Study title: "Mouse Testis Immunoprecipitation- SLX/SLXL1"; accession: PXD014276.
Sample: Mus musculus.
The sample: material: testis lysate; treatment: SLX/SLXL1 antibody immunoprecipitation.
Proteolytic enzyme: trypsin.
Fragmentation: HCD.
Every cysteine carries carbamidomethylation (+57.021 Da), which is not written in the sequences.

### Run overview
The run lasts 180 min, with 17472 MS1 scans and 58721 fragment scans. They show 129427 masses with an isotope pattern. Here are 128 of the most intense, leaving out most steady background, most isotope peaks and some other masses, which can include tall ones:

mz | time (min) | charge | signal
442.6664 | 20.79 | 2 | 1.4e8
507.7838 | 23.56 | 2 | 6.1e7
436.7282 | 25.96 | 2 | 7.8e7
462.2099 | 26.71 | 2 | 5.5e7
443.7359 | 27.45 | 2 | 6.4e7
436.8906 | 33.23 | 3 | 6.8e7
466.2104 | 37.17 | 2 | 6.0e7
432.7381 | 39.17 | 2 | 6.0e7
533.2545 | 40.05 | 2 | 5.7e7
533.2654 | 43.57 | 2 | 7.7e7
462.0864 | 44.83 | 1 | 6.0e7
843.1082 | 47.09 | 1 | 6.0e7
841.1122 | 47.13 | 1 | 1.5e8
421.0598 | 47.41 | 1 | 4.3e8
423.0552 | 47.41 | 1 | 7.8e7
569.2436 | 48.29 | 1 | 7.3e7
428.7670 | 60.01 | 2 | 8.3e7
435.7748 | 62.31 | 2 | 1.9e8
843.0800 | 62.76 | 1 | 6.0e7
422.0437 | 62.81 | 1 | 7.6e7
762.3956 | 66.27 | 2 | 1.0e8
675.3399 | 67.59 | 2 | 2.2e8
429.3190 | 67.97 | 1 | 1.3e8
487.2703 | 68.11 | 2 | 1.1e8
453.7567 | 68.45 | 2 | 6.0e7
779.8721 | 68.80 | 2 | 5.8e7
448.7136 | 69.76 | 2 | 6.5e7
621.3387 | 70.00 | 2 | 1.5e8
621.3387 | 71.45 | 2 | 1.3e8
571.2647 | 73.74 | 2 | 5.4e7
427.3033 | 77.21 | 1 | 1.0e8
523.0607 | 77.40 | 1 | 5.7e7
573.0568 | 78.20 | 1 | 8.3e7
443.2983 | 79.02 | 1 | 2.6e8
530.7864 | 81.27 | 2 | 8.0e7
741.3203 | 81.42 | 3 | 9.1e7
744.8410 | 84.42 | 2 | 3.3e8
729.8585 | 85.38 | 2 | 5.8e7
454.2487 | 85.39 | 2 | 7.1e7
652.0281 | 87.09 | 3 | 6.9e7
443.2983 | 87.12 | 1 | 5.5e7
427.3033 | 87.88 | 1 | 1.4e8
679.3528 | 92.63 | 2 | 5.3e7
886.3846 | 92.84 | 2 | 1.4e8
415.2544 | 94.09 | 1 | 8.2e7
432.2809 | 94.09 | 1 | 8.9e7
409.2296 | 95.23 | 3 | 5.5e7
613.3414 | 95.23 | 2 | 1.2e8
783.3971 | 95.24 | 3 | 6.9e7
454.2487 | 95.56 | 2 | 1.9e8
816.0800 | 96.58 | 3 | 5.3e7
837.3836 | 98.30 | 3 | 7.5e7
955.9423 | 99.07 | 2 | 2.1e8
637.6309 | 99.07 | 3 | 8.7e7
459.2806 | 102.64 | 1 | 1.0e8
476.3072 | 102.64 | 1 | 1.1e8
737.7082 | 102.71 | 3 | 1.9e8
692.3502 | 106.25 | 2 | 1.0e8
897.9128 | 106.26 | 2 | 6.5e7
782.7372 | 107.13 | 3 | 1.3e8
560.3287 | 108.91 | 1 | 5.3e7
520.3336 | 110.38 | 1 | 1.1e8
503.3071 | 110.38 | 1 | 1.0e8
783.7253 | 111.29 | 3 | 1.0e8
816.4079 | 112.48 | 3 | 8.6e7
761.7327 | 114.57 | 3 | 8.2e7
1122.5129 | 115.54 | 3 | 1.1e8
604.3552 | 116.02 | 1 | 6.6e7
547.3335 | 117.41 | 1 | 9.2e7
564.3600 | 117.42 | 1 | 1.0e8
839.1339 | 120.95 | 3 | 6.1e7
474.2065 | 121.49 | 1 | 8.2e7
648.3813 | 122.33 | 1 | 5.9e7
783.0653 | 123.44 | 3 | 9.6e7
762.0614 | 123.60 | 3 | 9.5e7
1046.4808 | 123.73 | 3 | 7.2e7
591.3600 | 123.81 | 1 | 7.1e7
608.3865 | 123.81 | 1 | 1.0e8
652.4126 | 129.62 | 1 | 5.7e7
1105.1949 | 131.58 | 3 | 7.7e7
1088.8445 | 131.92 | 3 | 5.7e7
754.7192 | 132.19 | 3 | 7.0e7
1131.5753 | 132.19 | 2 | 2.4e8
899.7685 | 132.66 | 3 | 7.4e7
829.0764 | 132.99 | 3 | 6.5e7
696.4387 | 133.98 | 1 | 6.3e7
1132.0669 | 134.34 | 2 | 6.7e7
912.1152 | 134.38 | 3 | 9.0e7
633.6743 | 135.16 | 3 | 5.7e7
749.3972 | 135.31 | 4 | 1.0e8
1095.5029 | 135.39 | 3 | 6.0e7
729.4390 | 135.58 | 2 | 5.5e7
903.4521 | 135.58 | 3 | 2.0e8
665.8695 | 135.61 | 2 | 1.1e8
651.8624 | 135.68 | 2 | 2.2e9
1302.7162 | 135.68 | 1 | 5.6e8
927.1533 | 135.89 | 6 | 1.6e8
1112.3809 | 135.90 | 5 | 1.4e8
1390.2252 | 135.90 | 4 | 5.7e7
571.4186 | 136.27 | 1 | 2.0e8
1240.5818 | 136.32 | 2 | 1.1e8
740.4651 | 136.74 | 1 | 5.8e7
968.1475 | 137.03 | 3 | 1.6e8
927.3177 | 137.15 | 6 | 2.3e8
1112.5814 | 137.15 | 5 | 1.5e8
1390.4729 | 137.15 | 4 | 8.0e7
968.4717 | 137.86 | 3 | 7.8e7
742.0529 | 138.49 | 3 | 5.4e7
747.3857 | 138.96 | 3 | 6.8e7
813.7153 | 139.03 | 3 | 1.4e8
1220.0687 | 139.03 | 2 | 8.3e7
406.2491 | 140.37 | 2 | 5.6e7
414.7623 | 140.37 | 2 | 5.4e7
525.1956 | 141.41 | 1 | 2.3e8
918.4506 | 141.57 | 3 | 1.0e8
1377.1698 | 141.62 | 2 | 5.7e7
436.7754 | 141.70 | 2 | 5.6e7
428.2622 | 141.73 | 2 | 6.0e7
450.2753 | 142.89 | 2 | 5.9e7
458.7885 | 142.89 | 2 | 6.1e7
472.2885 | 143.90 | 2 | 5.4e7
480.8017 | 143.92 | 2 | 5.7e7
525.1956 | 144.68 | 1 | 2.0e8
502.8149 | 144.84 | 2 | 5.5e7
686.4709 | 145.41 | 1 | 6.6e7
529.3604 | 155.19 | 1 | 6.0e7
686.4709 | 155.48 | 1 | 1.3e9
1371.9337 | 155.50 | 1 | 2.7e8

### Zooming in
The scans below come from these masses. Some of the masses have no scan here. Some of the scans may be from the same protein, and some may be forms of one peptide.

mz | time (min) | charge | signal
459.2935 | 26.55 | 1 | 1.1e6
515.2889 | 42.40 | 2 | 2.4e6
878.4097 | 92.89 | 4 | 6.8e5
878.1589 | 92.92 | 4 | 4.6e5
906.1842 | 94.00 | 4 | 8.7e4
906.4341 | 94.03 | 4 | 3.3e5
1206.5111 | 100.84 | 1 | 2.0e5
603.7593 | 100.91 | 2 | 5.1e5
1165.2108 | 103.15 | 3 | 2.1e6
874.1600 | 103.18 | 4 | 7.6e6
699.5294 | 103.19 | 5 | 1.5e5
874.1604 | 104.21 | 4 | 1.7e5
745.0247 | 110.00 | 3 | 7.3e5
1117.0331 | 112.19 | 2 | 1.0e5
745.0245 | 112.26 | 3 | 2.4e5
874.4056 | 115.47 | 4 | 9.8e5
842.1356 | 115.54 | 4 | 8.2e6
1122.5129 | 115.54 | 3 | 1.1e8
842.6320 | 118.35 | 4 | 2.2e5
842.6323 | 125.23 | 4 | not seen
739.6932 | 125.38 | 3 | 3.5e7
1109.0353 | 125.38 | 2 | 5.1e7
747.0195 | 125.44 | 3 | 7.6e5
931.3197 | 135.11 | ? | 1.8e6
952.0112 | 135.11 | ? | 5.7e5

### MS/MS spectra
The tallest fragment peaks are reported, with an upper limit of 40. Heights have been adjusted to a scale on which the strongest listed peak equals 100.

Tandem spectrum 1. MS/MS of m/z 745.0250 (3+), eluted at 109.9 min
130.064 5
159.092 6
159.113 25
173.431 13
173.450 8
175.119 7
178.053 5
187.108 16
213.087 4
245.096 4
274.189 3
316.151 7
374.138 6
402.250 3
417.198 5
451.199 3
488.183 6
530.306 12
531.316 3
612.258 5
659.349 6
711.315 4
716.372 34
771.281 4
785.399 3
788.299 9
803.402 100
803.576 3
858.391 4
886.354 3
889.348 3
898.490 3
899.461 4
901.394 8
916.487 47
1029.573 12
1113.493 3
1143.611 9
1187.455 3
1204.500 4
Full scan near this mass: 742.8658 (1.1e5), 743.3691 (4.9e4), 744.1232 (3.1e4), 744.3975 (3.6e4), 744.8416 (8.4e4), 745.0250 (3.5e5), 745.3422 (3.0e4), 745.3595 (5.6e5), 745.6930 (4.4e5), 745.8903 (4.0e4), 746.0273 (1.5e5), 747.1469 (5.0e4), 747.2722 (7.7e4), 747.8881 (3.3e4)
Assignment: SVETPM(ox)ENWNLLSGEQQVR (98%)
Protein: Predicted gene 10058 (Gm14632, Q62478)
Fragment assignments: 159.092 is W immonium; 159.113 is a(2); 175.119 is y(1); 187.108 is b(2); 245.096 is int. PM(ox); 274.189 is y(2); 316.151 is b(3); 374.138 is int. PM(ox)E; 402.250 is y(3); 417.198 is b(4); 488.183 is int. PM(ox)EN; 530.306 is y(4); 659.349 is y(5); 716.372 is y(6); 785.399 is y(7)-H2O; 803.402 is y(7); 899.461 is y(8)-NH3; 916.487 is y(8); 1029.573 is y(9); 1143.611 is y(10); 1204.500 is b(10)

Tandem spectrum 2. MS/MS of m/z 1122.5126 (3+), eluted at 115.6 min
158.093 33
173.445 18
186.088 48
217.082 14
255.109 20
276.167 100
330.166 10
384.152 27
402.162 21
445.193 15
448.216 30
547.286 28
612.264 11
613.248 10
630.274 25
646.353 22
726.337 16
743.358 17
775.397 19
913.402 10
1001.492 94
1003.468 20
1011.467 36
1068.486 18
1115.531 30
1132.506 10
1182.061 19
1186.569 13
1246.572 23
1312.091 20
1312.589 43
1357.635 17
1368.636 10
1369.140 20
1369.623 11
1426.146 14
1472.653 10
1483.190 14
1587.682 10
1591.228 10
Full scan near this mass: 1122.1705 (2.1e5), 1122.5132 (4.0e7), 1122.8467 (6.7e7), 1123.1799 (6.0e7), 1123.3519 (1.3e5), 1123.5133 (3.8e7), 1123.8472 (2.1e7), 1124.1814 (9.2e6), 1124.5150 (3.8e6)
Assignment: NASELDLMEVQNPVTHDDGNANPEEVVGDTR (99%)
Protein: Predicted gene 10058 (Gm14632, Q62478)
Fragment assignments: 158.093 is a(2); 186.088 is b(2); 217.082 is int. SE; 255.109 is b(3)-H2O; 276.167 is y(2); 330.166 is int. SEL; 384.152 is b(4)-H2O; 402.162 is b(4); 445.193 is int. SELD; 448.216 is y(4); 547.286 is y(5); 612.264 is b(6)-H2O; 613.248 is b(6)-NH3; 630.274 is b(6); 646.353 is y(6); 726.337 is b(7)-NH3; 743.358 is b(7); 775.397 is y(7); 913.402 is y(17)^2; 1001.492 is y(9); 1011.467 is y(19)^2; 1068.486 is y(20)^2; 1115.531 is y(10); 1132.506 is y(21)^2; 1186.569 is y(11); 1246.572 is y(23)^2; 1312.091 is y(24)^2; 1312.589 is y(24)^2 isotope; 1357.635 is y(13); 1368.636 is y(25)^2; 1369.140 is y(25)^2 isotope; 1426.146 is y(26)^2; 1472.653 is y(14); 1587.682 is y(15)

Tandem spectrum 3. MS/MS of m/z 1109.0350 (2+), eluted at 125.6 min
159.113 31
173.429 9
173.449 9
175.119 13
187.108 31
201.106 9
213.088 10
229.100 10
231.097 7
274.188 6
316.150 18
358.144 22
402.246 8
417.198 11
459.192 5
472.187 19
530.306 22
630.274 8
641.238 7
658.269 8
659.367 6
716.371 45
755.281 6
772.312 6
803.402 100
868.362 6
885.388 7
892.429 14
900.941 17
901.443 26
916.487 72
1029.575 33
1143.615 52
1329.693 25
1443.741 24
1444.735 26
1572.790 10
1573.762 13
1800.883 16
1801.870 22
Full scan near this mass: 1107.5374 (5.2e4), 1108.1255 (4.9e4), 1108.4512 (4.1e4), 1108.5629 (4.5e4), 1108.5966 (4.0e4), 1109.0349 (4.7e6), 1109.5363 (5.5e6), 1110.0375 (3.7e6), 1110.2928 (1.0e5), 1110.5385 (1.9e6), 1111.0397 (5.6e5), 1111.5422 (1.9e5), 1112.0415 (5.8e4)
Against scan 1, the neutral mass is about 16.00 Da lighter. Shared peaks include scan 1's y(2), y(3), y(4), y(6), y(7), y(8), y(9) and y(10).
Assignment: SVETPMENWNLLSGEQQVR (99%)
Protein: Predicted gene 10058 (Gm14632, Q62478)
Fragment assignments: 159.113 is a(2); 175.119 is y(1); 187.108 is b(2); 201.106 is int. PM-CO; 213.088 is int. ET-H2O; 229.100 is int. PM; 231.097 is int. ET; 274.188 is y(2); 316.150 is b(3); 358.144 is int. PME; 402.246 is y(3); 417.198 is b(4); 459.192 is int. ETPM; 472.187 is int. PMEN; 530.306 is y(4); 658.269 is int. PMENW; 716.371 is y(6); 772.312 is int. PMENWN; 803.402 is y(7); 892.429 is y(15)-NH3^2; 900.941 is y(15)^2; 901.443 is y(15)^2 isotope; 916.487 is y(8); 1029.575 is y(9); 1143.615 is y(10); 1329.693 is y(11); 1443.741 is y(12); 1444.735 is y(12) isotope; 1572.790 is y(13); 1800.883 is y(15)

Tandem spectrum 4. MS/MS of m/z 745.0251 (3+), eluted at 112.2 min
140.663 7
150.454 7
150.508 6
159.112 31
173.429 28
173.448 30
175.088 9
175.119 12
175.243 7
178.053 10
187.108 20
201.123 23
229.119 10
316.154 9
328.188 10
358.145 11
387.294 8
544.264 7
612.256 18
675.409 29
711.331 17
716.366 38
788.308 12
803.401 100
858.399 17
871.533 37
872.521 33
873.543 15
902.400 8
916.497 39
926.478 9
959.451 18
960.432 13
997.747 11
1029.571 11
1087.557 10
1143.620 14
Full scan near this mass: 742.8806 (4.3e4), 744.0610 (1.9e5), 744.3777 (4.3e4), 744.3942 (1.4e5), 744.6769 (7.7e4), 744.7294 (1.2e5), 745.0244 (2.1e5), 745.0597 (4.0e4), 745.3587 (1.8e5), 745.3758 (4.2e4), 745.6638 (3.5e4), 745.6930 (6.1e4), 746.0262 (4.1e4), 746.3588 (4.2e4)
Same precursor as scan 1, but 2 min later. The peaks in common include scan 1's b(2), b(3), y(1), y(6), y(7), y(8), y(9) and y(10).
Assignment: SVETPM(ox)ENWNLLSGEQQVR (90%)
Protein: Predicted gene 10058 (Gm14632, Q62478)
Fragment assignments: 159.112 is a(2); 175.119 is y(1); 187.108 is b(2); 201.123 is int. LS; 229.119 is int. VE; 316.154 is b(3); 716.366 is y(6); 788.308 is int. PM(ox)ENWN; 803.401 is y(7); 916.497 is y(8); 959.451 is y(16)^2; 1029.571 is y(9); 1143.620 is y(10)

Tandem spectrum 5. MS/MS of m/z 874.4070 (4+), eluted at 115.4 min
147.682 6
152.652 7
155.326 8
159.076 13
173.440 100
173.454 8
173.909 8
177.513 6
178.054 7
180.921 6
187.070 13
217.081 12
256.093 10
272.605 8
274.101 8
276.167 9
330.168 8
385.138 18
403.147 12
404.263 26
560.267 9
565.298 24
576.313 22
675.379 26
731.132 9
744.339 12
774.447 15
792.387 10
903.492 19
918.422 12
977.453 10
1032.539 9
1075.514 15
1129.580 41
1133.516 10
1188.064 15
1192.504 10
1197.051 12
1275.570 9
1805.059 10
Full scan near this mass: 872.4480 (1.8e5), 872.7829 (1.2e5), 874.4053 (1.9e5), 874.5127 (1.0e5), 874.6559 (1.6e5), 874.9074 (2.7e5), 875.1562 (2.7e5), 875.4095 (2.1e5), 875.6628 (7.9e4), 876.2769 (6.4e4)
Assignment: N(deam)ASELDLMEVQNPVTHDDGNANPEEVVGDTRK (90%)
Protein: Predicted gene 10058 (Gm14632, Q62478)
Fragment assignments: 159.076 is a(2); 187.070 is b(2); 217.081 is int. SE; 256.093 is b(3)-H2O; 274.101 is b(3); 330.168 is int. SEL; 385.138 is b(4)-H2O; 403.147 is b(4); 404.263 is y(3); 565.298 is y(10)^2; 576.313 is y(5); 675.379 is y(6); 744.339 is b(7); 774.447 is y(7); 903.492 is y(8); 918.422 is y(17)-NH3^2; 977.453 is y(18)^2; 1032.539 is y(9); 1075.514 is y(20)^2; 1129.580 is y(10); 1188.064 is y(22)-NH3^2

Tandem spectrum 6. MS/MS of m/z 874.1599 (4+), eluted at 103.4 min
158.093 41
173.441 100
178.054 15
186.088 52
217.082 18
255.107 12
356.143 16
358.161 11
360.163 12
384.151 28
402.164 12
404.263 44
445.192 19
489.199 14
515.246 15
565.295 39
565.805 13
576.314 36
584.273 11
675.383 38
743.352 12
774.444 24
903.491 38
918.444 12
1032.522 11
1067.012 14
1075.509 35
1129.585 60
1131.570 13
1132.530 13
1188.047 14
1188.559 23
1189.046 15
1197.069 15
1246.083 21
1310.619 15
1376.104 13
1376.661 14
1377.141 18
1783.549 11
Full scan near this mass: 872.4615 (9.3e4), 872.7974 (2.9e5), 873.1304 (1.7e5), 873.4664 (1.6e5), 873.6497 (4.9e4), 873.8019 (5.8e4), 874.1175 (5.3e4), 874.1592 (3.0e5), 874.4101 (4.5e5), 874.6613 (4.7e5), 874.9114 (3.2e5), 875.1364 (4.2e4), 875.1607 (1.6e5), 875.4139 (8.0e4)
Against scan 5, this peptide measures about 0.99 Da lighter. Shared peaks include that scan's y(5), y(6), y(7), y(8), y(9), y(10), y(10)^2 and y(20)^2. Moved by the same mass: scan 5's b(4) to 402.164, b(7) to 743.352.
Assignment: NASELDLMEVQNPVTHDDGNANPEEVVGDTRK (90%)
Protein: Predicted gene 10058 (Gm14632, Q62478)
Fragment assignments: 158.093 is a(2); 186.088 is b(2); 217.082 is int. SE; 255.107 is b(3)-H2O; 356.143 is int. PEE; 358.161 is int. ELD; 384.151 is b(4)-H2O; 402.164 is b(4); 404.263 is y(3); 445.192 is int. SELD; 489.199 is int. DLME; 515.246 is b(5); 565.295 is y(10)^2; 576.314 is y(5); 675.383 is y(6); 743.352 is b(7); 774.444 is y(7); 903.491 is y(8); 1032.522 is y(9); 1067.012 is y(20)-NH3^2; 1075.509 is y(20)^2; 1129.585 is y(10); 1132.530 is y(21)^2; 1188.047 is y(22)-NH3^2; 1188.559 is y(22)-NH3^2 isotope; 1246.083 is y(23)^2; 1310.619 is y(24)^2

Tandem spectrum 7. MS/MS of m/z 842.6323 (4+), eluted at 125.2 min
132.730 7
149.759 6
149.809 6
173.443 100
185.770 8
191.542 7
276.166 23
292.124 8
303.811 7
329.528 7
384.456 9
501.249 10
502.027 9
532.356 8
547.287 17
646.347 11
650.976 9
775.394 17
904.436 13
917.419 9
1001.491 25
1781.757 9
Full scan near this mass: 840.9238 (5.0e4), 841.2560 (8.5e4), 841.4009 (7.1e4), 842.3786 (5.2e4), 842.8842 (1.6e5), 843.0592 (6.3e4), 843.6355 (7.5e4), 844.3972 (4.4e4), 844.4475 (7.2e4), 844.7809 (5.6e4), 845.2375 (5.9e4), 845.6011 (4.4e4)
Assignment: N(deam)ASELDLMEVQNPVTHDDGNANPEEVVGDTR isolated at M+1 (20%); NASELDLMEVQNPVTHDDGN(deam)ANPEEVVGDTR isolated at M+1 (15%); NASELDLMEVQN(deam)PVTHDDGNANPEEVVGDTR isolated at M+1 (10%); NASELDLMEVQNPVTHDDGNAN(deam)PEEVVGDTR isolated at M+1 (10%); something else (45%)
Protein: Predicted gene 10058 (Gm14632, Q62478), if the peptide is right
Fragment assignments for the first candidate: 276.166 is y(2); 501.249 is y(9)^2; 547.287 is y(5); 646.347 is y(6); 775.394 is y(7); 904.436 is y(8); 1001.491 is y(9)

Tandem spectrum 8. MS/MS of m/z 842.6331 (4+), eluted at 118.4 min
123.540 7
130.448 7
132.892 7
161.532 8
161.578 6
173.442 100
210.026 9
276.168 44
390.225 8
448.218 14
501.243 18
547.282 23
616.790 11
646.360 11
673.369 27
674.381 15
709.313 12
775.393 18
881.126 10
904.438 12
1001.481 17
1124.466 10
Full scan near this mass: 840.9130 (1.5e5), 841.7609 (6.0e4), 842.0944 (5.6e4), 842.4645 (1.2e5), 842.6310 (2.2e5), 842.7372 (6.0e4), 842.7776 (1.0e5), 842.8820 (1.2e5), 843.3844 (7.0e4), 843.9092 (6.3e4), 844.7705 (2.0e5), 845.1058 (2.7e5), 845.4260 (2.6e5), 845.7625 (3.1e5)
Assignment: N(deam)ASELDLMEVQNPVTHDDGNANPEEVVGDTR isolated at M+1 (25%); NASELDLMEVQNPVTHDDGN(deam)ANPEEVVGDTR isolated at M+1 (10%); NASELDLMEVQN(deam)PVTHDDGNANPEEVVGDTR isolated at M+1 (10%); NASELDLMEVQNPVTHDDGNAN(deam)PEEVVGDTR isolated at M+1 (10%); something else (45%)
Protein: Predicted gene 10058 (Gm14632, Q62478), if the peptide is right
Fragment assignments for the first candidate: 276.168 is y(2); 448.218 is y(4); 501.243 is y(9)^2; 547.282 is y(5); 646.360 is y(6); 775.393 is y(7); 904.438 is y(8); 1001.481 is y(9)

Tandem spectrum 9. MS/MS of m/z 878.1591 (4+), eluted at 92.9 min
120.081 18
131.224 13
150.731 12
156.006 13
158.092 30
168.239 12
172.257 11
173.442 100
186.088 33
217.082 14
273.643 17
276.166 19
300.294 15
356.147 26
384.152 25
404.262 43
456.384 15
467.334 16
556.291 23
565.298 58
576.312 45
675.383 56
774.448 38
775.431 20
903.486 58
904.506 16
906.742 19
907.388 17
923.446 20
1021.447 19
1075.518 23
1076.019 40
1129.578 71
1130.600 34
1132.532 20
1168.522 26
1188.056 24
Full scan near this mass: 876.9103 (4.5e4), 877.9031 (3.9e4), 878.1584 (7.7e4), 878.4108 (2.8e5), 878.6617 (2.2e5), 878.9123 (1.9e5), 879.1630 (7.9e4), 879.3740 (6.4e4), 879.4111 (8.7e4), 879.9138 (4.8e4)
Compared with scan 6, this peptide measures about 16.00 Da heavier. The peaks in common include scan 6's y(5), y(6), y(7), y(8), y(10), y(10)^2, y(20)^2 and y(21)^2.
Assignment: NASELDLM(ox)EVQNPVTHDDGNANPEEVVGDTRK (90%)
Protein: Predicted gene 10058 (Gm14632, Q62478)
Fragment assignments: 158.092 is a(2); 186.088 is b(2); 217.082 is int. SE; 356.147 is int. PEE; 384.152 is b(4)-H2O; 404.262 is y(3); 556.291 is y(10)-H2O^2; 565.298 is y(10)^2; 576.312 is y(5); 675.383 is y(6); 774.448 is y(7); 903.486 is y(8); 1075.518 is y(20)^2; 1076.019 is y(20)^2 isotope; 1129.578 is y(10); 1132.532 is y(21)^2; 1188.056 is y(22)-NH3^2

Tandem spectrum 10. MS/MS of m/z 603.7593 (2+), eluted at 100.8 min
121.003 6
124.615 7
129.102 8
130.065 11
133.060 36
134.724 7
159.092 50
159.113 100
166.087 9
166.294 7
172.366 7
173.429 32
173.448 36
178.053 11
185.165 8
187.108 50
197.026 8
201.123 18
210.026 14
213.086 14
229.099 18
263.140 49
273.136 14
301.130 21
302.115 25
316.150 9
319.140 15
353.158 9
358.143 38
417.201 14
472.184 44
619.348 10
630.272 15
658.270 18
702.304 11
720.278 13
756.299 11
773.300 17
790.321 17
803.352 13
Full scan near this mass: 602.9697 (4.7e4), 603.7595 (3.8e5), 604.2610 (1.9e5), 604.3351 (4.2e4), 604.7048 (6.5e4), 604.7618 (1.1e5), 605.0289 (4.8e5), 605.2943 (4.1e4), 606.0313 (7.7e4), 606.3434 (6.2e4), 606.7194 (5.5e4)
Relative to scan 3, the neutral mass is about 1010.55 Da lighter. Shared peaks include that scan's b(2), b(3) and b(4). Moved by the same mass: that scan's y(10) to 133.060 (y(1) here), y(11) to 319.140 (y(2) here), y(15) to 790.321 (y(6) here).
Assignment: SVETPMENWN (99%)
Protein: Predicted gene 10058 (Gm14632, Q62478)
Fragment assignments: 133.060 is y(1); 159.092 is W immonium; 159.113 is a(2); 187.108 is b(2); 229.099 is int. PM; 301.130 is y(2)-H2O; 302.115 is y(2)-NH3; 316.150 is b(3); 319.140 is y(2); 358.143 is int. PME; 417.201 is b(4); 472.184 is int. PMEN; 658.270 is int. PMENW; 773.300 is y(6)-NH3; 790.321 is y(6)

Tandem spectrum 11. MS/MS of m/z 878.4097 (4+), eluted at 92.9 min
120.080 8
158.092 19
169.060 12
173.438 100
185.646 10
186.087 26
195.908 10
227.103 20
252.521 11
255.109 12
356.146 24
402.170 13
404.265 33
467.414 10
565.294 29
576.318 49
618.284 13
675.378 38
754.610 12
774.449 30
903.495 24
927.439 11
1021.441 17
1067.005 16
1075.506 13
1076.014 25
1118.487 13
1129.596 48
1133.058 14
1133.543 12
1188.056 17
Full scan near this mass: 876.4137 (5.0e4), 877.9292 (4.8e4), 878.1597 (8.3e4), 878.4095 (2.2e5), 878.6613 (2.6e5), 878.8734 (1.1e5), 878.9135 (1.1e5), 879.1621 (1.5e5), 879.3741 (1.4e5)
Assignment: NASELDLM(ox)EVQNPVTHDDGNANPEEVVGDTRK isolated at M+1 (90%)
Protein: Predicted gene 10058 (Gm14632, Q62478)
Fragment assignments: 158.092 is a(2); 169.060 is b(2)-NH3; 186.087 is b(2); 227.103 is int. PE; 255.109 is b(3)-H2O; 356.146 is int. PEE; 404.265 is y(3); 565.294 is y(10)^2; 576.318 is y(5); 618.284 is y(17)^3; 675.378 is y(6); 774.449 is y(7); 903.495 is y(8); 1067.005 is y(20)-NH3^2; 1075.506 is y(20)^2; 1076.014 is y(20)^2 isotope; 1118.487 is b(10); 1129.596 is y(10); 1188.056 is y(22)-NH3^2

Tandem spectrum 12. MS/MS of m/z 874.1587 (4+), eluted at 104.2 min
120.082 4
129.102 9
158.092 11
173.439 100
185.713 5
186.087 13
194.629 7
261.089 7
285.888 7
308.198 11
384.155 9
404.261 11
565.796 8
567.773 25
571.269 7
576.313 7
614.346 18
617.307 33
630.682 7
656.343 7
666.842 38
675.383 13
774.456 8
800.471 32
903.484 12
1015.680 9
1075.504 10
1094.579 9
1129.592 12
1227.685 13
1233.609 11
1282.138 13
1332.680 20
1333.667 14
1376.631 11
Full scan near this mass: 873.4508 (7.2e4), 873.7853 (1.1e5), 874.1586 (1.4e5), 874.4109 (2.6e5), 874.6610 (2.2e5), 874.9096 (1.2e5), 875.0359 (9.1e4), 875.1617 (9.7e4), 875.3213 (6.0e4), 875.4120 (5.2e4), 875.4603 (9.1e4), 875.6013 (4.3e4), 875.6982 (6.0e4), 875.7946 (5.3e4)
Same precursor as scan 6. Recurring here: scan 6's b(2), y(3), y(5), y(6), y(7), y(8), y(10) and y(20)^2.
Assignment: NASELDLMEVQNPVTHDDGNANPEEVVGDTRK (90%)
Protein: Predicted gene 10058 (Gm14632, Q62478)
Fragment assignments: 129.102 is y(1)-H2O; 158.092 is a(2); 186.087 is b(2); 384.155 is b(4)-H2O; 404.261 is y(3); 576.313 is y(5); 675.383 is y(6); 774.456 is y(7); 903.484 is y(8); 1075.504 is y(20)^2; 1129.592 is y(10)

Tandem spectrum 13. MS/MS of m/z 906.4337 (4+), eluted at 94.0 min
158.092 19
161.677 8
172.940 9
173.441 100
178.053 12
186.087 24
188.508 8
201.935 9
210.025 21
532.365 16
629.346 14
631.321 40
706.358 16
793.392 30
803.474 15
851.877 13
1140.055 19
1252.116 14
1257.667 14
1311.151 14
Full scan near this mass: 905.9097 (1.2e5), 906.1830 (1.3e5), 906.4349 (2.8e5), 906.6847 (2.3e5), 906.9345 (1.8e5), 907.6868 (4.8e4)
Assignment: NASELDLMEVQNPVTHDDGNANPEEVVGDTRKK isolated at M+1 (40%); NASELDLMEVQNPVTHDDGNAN(deam)PEEVVGDTRKK (15%); NASELDLMEVQNPVTHDDGN(deam)ANPEEVVGDTRKK (5%); something else (40%)
The 1 Da shift has two readings: isotope or deamidation.
Protein: Predicted gene 10058 (Gm14632, Q62478), if the peptide is right
Fragment assignments for the first candidate: 158.092 is a(2); 186.087 is b(2); 532.365 is y(4); 629.346 is y(11)^2; 803.474 is y(7); 1252.116 is y(23)-NH3^2; 1257.667 is y(11)

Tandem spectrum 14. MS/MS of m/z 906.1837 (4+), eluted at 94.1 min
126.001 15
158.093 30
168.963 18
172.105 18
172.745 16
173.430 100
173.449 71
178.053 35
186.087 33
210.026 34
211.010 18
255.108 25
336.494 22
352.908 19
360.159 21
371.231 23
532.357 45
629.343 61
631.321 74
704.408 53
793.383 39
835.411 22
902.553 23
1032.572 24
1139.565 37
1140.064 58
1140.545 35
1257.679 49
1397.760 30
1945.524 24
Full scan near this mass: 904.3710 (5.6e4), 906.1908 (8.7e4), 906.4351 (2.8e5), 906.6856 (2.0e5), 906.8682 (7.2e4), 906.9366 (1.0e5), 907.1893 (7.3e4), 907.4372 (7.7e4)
Relative to scan 6, the neutral mass is about 128.10 Da heavier. The peaks in common include that scan's b(2). Moved by the same mass, divided by the ion's charge: that scan's y(3) to 532.357 (y(4) here), y(5) to 704.408 (y(6) here), y(7) to 902.553 (y(8) here), y(10) to 1257.679 (y(11) here), y(10)^2 to 629.343 (y(11)^2 here).
Assignment: NASELDLMEVQNPVTHDDGNANPEEVVGDTRKK (60%); something else (40%)
Protein: Predicted gene 10058 (Gm14632, Q62478), if the peptide is right
Fragment assignments: 158.093 is a(2); 186.087 is b(2); 255.108 is b(3)-H2O; 360.159 is int. DLM; 532.357 is y(4); 629.343 is y(11)^2; 704.408 is y(6); 902.553 is y(8); 1139.565 is y(21)^2; 1140.064 is y(21)^2 isotope; 1257.679 is y(11)

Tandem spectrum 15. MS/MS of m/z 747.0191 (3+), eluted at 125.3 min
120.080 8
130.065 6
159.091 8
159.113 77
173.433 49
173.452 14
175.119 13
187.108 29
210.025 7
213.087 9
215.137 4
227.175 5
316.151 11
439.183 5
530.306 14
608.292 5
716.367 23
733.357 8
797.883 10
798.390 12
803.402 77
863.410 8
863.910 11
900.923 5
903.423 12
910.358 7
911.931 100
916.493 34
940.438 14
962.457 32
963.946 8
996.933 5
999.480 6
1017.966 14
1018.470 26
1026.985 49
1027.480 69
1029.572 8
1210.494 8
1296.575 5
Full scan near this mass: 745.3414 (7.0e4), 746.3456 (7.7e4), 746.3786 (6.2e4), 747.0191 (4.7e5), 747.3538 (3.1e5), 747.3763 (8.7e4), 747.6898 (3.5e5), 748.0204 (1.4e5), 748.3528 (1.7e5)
Against scan 3, the neutral mass is about 21.98 Da heavier. Shared peaks include scan 3's b(2), b(3), y(1), y(4), y(6), y(7), y(8) and y(9). Shifted by that mass, divided by the ion's charge: scan 3's y(15)^2 to 911.931.
Assignment: SVETPMENWNLLSGEQQVR plus a sodium ion in place of a proton (+21.982 Da), site not determined (90%)
Protein: Predicted gene 10058 (Gm14632, Q62478)
Fragment assignments: 159.091 is W immonium; 159.113 is a(2); 175.119 is y(1); 187.108 is b(2); 227.175 is int. LL; 316.151 is b(3); 530.306 is y(4); 716.367 is y(6); 797.883 is y(13)^2; 798.390 is y(13)^2 isotope; 803.402 is y(7); 863.410 is y(14)^2; 863.910 is y(14)^2 isotope; 903.423 is y(15)-NH3^2; 910.358 is b(8); 911.931 is y(15)^2; 916.493 is y(8); 962.457 is y(16)^2; 1017.966 is y(17)-H2O^2; 1018.470 is y(17)-NH3^2; 1026.985 is y(17)^2; 1027.480 is y(17)^2 isotope; 1029.572 is y(9); 1210.494 is b(10)

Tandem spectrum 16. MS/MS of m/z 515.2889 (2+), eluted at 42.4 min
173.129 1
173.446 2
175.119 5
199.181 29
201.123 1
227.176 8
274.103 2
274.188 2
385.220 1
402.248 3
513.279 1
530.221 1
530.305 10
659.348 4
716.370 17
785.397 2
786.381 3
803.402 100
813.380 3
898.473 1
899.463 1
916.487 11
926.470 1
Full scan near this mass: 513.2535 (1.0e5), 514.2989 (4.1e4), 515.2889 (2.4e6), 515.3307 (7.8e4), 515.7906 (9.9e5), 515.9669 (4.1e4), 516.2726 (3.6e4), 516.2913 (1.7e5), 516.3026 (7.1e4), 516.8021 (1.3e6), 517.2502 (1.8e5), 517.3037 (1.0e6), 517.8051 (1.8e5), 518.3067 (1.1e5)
Relative to scan 3, the neutral mass is about 1187.49 Da lighter. Recurring here: that scan's y(1), y(2), y(3), y(4), y(6), y(7) and y(8).
Assignment: LLSGEQQVR (99%)
Protein: Predicted gene 10058 (Gm14632, Q62478)
Fragment assignments: 173.129 is int. LS-CO; 175.119 is y(1); 199.181 is a(2); 201.123 is int. LS; 227.176 is b(2); 274.103 is int. SGE; 274.188 is y(2); 385.220 is y(3)-NH3; 402.248 is y(3); 513.279 is y(4)-NH3; 530.305 is y(4); 659.348 is y(5); 716.370 is y(6); 785.397 is y(7)-H2O; 786.381 is y(7)-NH3; 803.402 is y(7); 898.473 is y(8)-H2O; 899.463 is y(8)-NH3; 916.487 is y(8)

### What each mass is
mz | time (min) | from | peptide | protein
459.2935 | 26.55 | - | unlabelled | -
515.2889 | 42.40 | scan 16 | LLSGEQQVR | Predicted gene 10058 (Q62478)
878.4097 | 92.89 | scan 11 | NASELDLM(ox)EVQNPVTHDDGNANPEEVVGDTRK isolated at M+1 | Predicted gene 10058 (Q62478)
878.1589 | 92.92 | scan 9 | NASELDLM(ox)EVQNPVTHDDGNANPEEVVGDTRK | Predicted gene 10058 (Q62478)
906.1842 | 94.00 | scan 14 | NASELDLMEVQNPVTHDDGNANPEEVVGDTRKK (uncertain) | Predicted gene 10058 (Q62478), if the peptide is right
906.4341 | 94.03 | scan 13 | NASELDLMEVQNPVTHDDGNANPEEVVGDTRKK isolated at M+1 (only a guess) | Predicted gene 10058 (Q62478), if the peptide is right
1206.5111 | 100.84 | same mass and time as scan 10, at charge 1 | SVETPMENWN | Predicted gene 10058 (Q62478)
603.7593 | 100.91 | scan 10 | SVETPMENWN | Predicted gene 10058 (Q62478)
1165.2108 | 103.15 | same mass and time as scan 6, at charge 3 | NASELDLMEVQNPVTHDDGNANPEEVVGDTRK | Predicted gene 10058 (Q62478)
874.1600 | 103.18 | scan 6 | NASELDLMEVQNPVTHDDGNANPEEVVGDTRK | Predicted gene 10058 (Q62478)
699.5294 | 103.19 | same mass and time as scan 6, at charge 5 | NASELDLMEVQNPVTHDDGNANPEEVVGDTRK | Predicted gene 10058 (Q62478)
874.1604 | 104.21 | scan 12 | NASELDLMEVQNPVTHDDGNANPEEVVGDTRK | Predicted gene 10058 (Q62478)
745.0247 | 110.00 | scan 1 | SVETPM(ox)ENWNLLSGEQQVR | Predicted gene 10058 (Q62478)
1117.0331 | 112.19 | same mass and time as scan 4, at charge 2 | SVETPM(ox)ENWNLLSGEQQVR | Predicted gene 10058 (Q62478)
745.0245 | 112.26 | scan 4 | SVETPM(ox)ENWNLLSGEQQVR | Predicted gene 10058 (Q62478)
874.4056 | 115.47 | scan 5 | N(deam)ASELDLMEVQNPVTHDDGNANPEEVVGDTRK | Predicted gene 10058 (Q62478)
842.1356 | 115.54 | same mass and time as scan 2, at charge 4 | NASELDLMEVQNPVTHDDGNANPEEVVGDTR | Predicted gene 10058 (Q62478)
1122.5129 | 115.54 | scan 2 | NASELDLMEVQNPVTHDDGNANPEEVVGDTR | Predicted gene 10058 (Q62478)
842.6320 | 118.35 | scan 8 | N(deam)ASELDLMEVQNPVTHDDGNANPEEVVGDTR isolated at M+1 (only a guess) | Predicted gene 10058 (Q62478), if the peptide is right
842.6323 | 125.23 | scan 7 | N(deam)ASELDLMEVQNPVTHDDGNANPEEVVGDTR isolated at M+1 (only a guess) | Predicted gene 10058 (Q62478), if the peptide is right
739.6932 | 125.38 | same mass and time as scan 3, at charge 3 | SVETPMENWNLLSGEQQVR | Predicted gene 10058 (Q62478)
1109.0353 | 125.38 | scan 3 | SVETPMENWNLLSGEQQVR | Predicted gene 10058 (Q62478)
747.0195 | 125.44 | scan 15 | SVETPMENWNLLSGEQQVR with a sodium ion in place of a proton (+21.982 Da) (unlocalised) | Predicted gene 10058 (Q62478)
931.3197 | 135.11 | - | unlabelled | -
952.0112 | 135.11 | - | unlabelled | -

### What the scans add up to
- Scans 1, 2, 3, 4, 5, 6, 9, 10, 11, 12, 15 and 16: 5 peptides of Predicted gene 10058 (Gm14632, Q62478). These scans cover residues 81-131 of its 212 residues. Scans 7, 8, 13 and 14 may belong here too.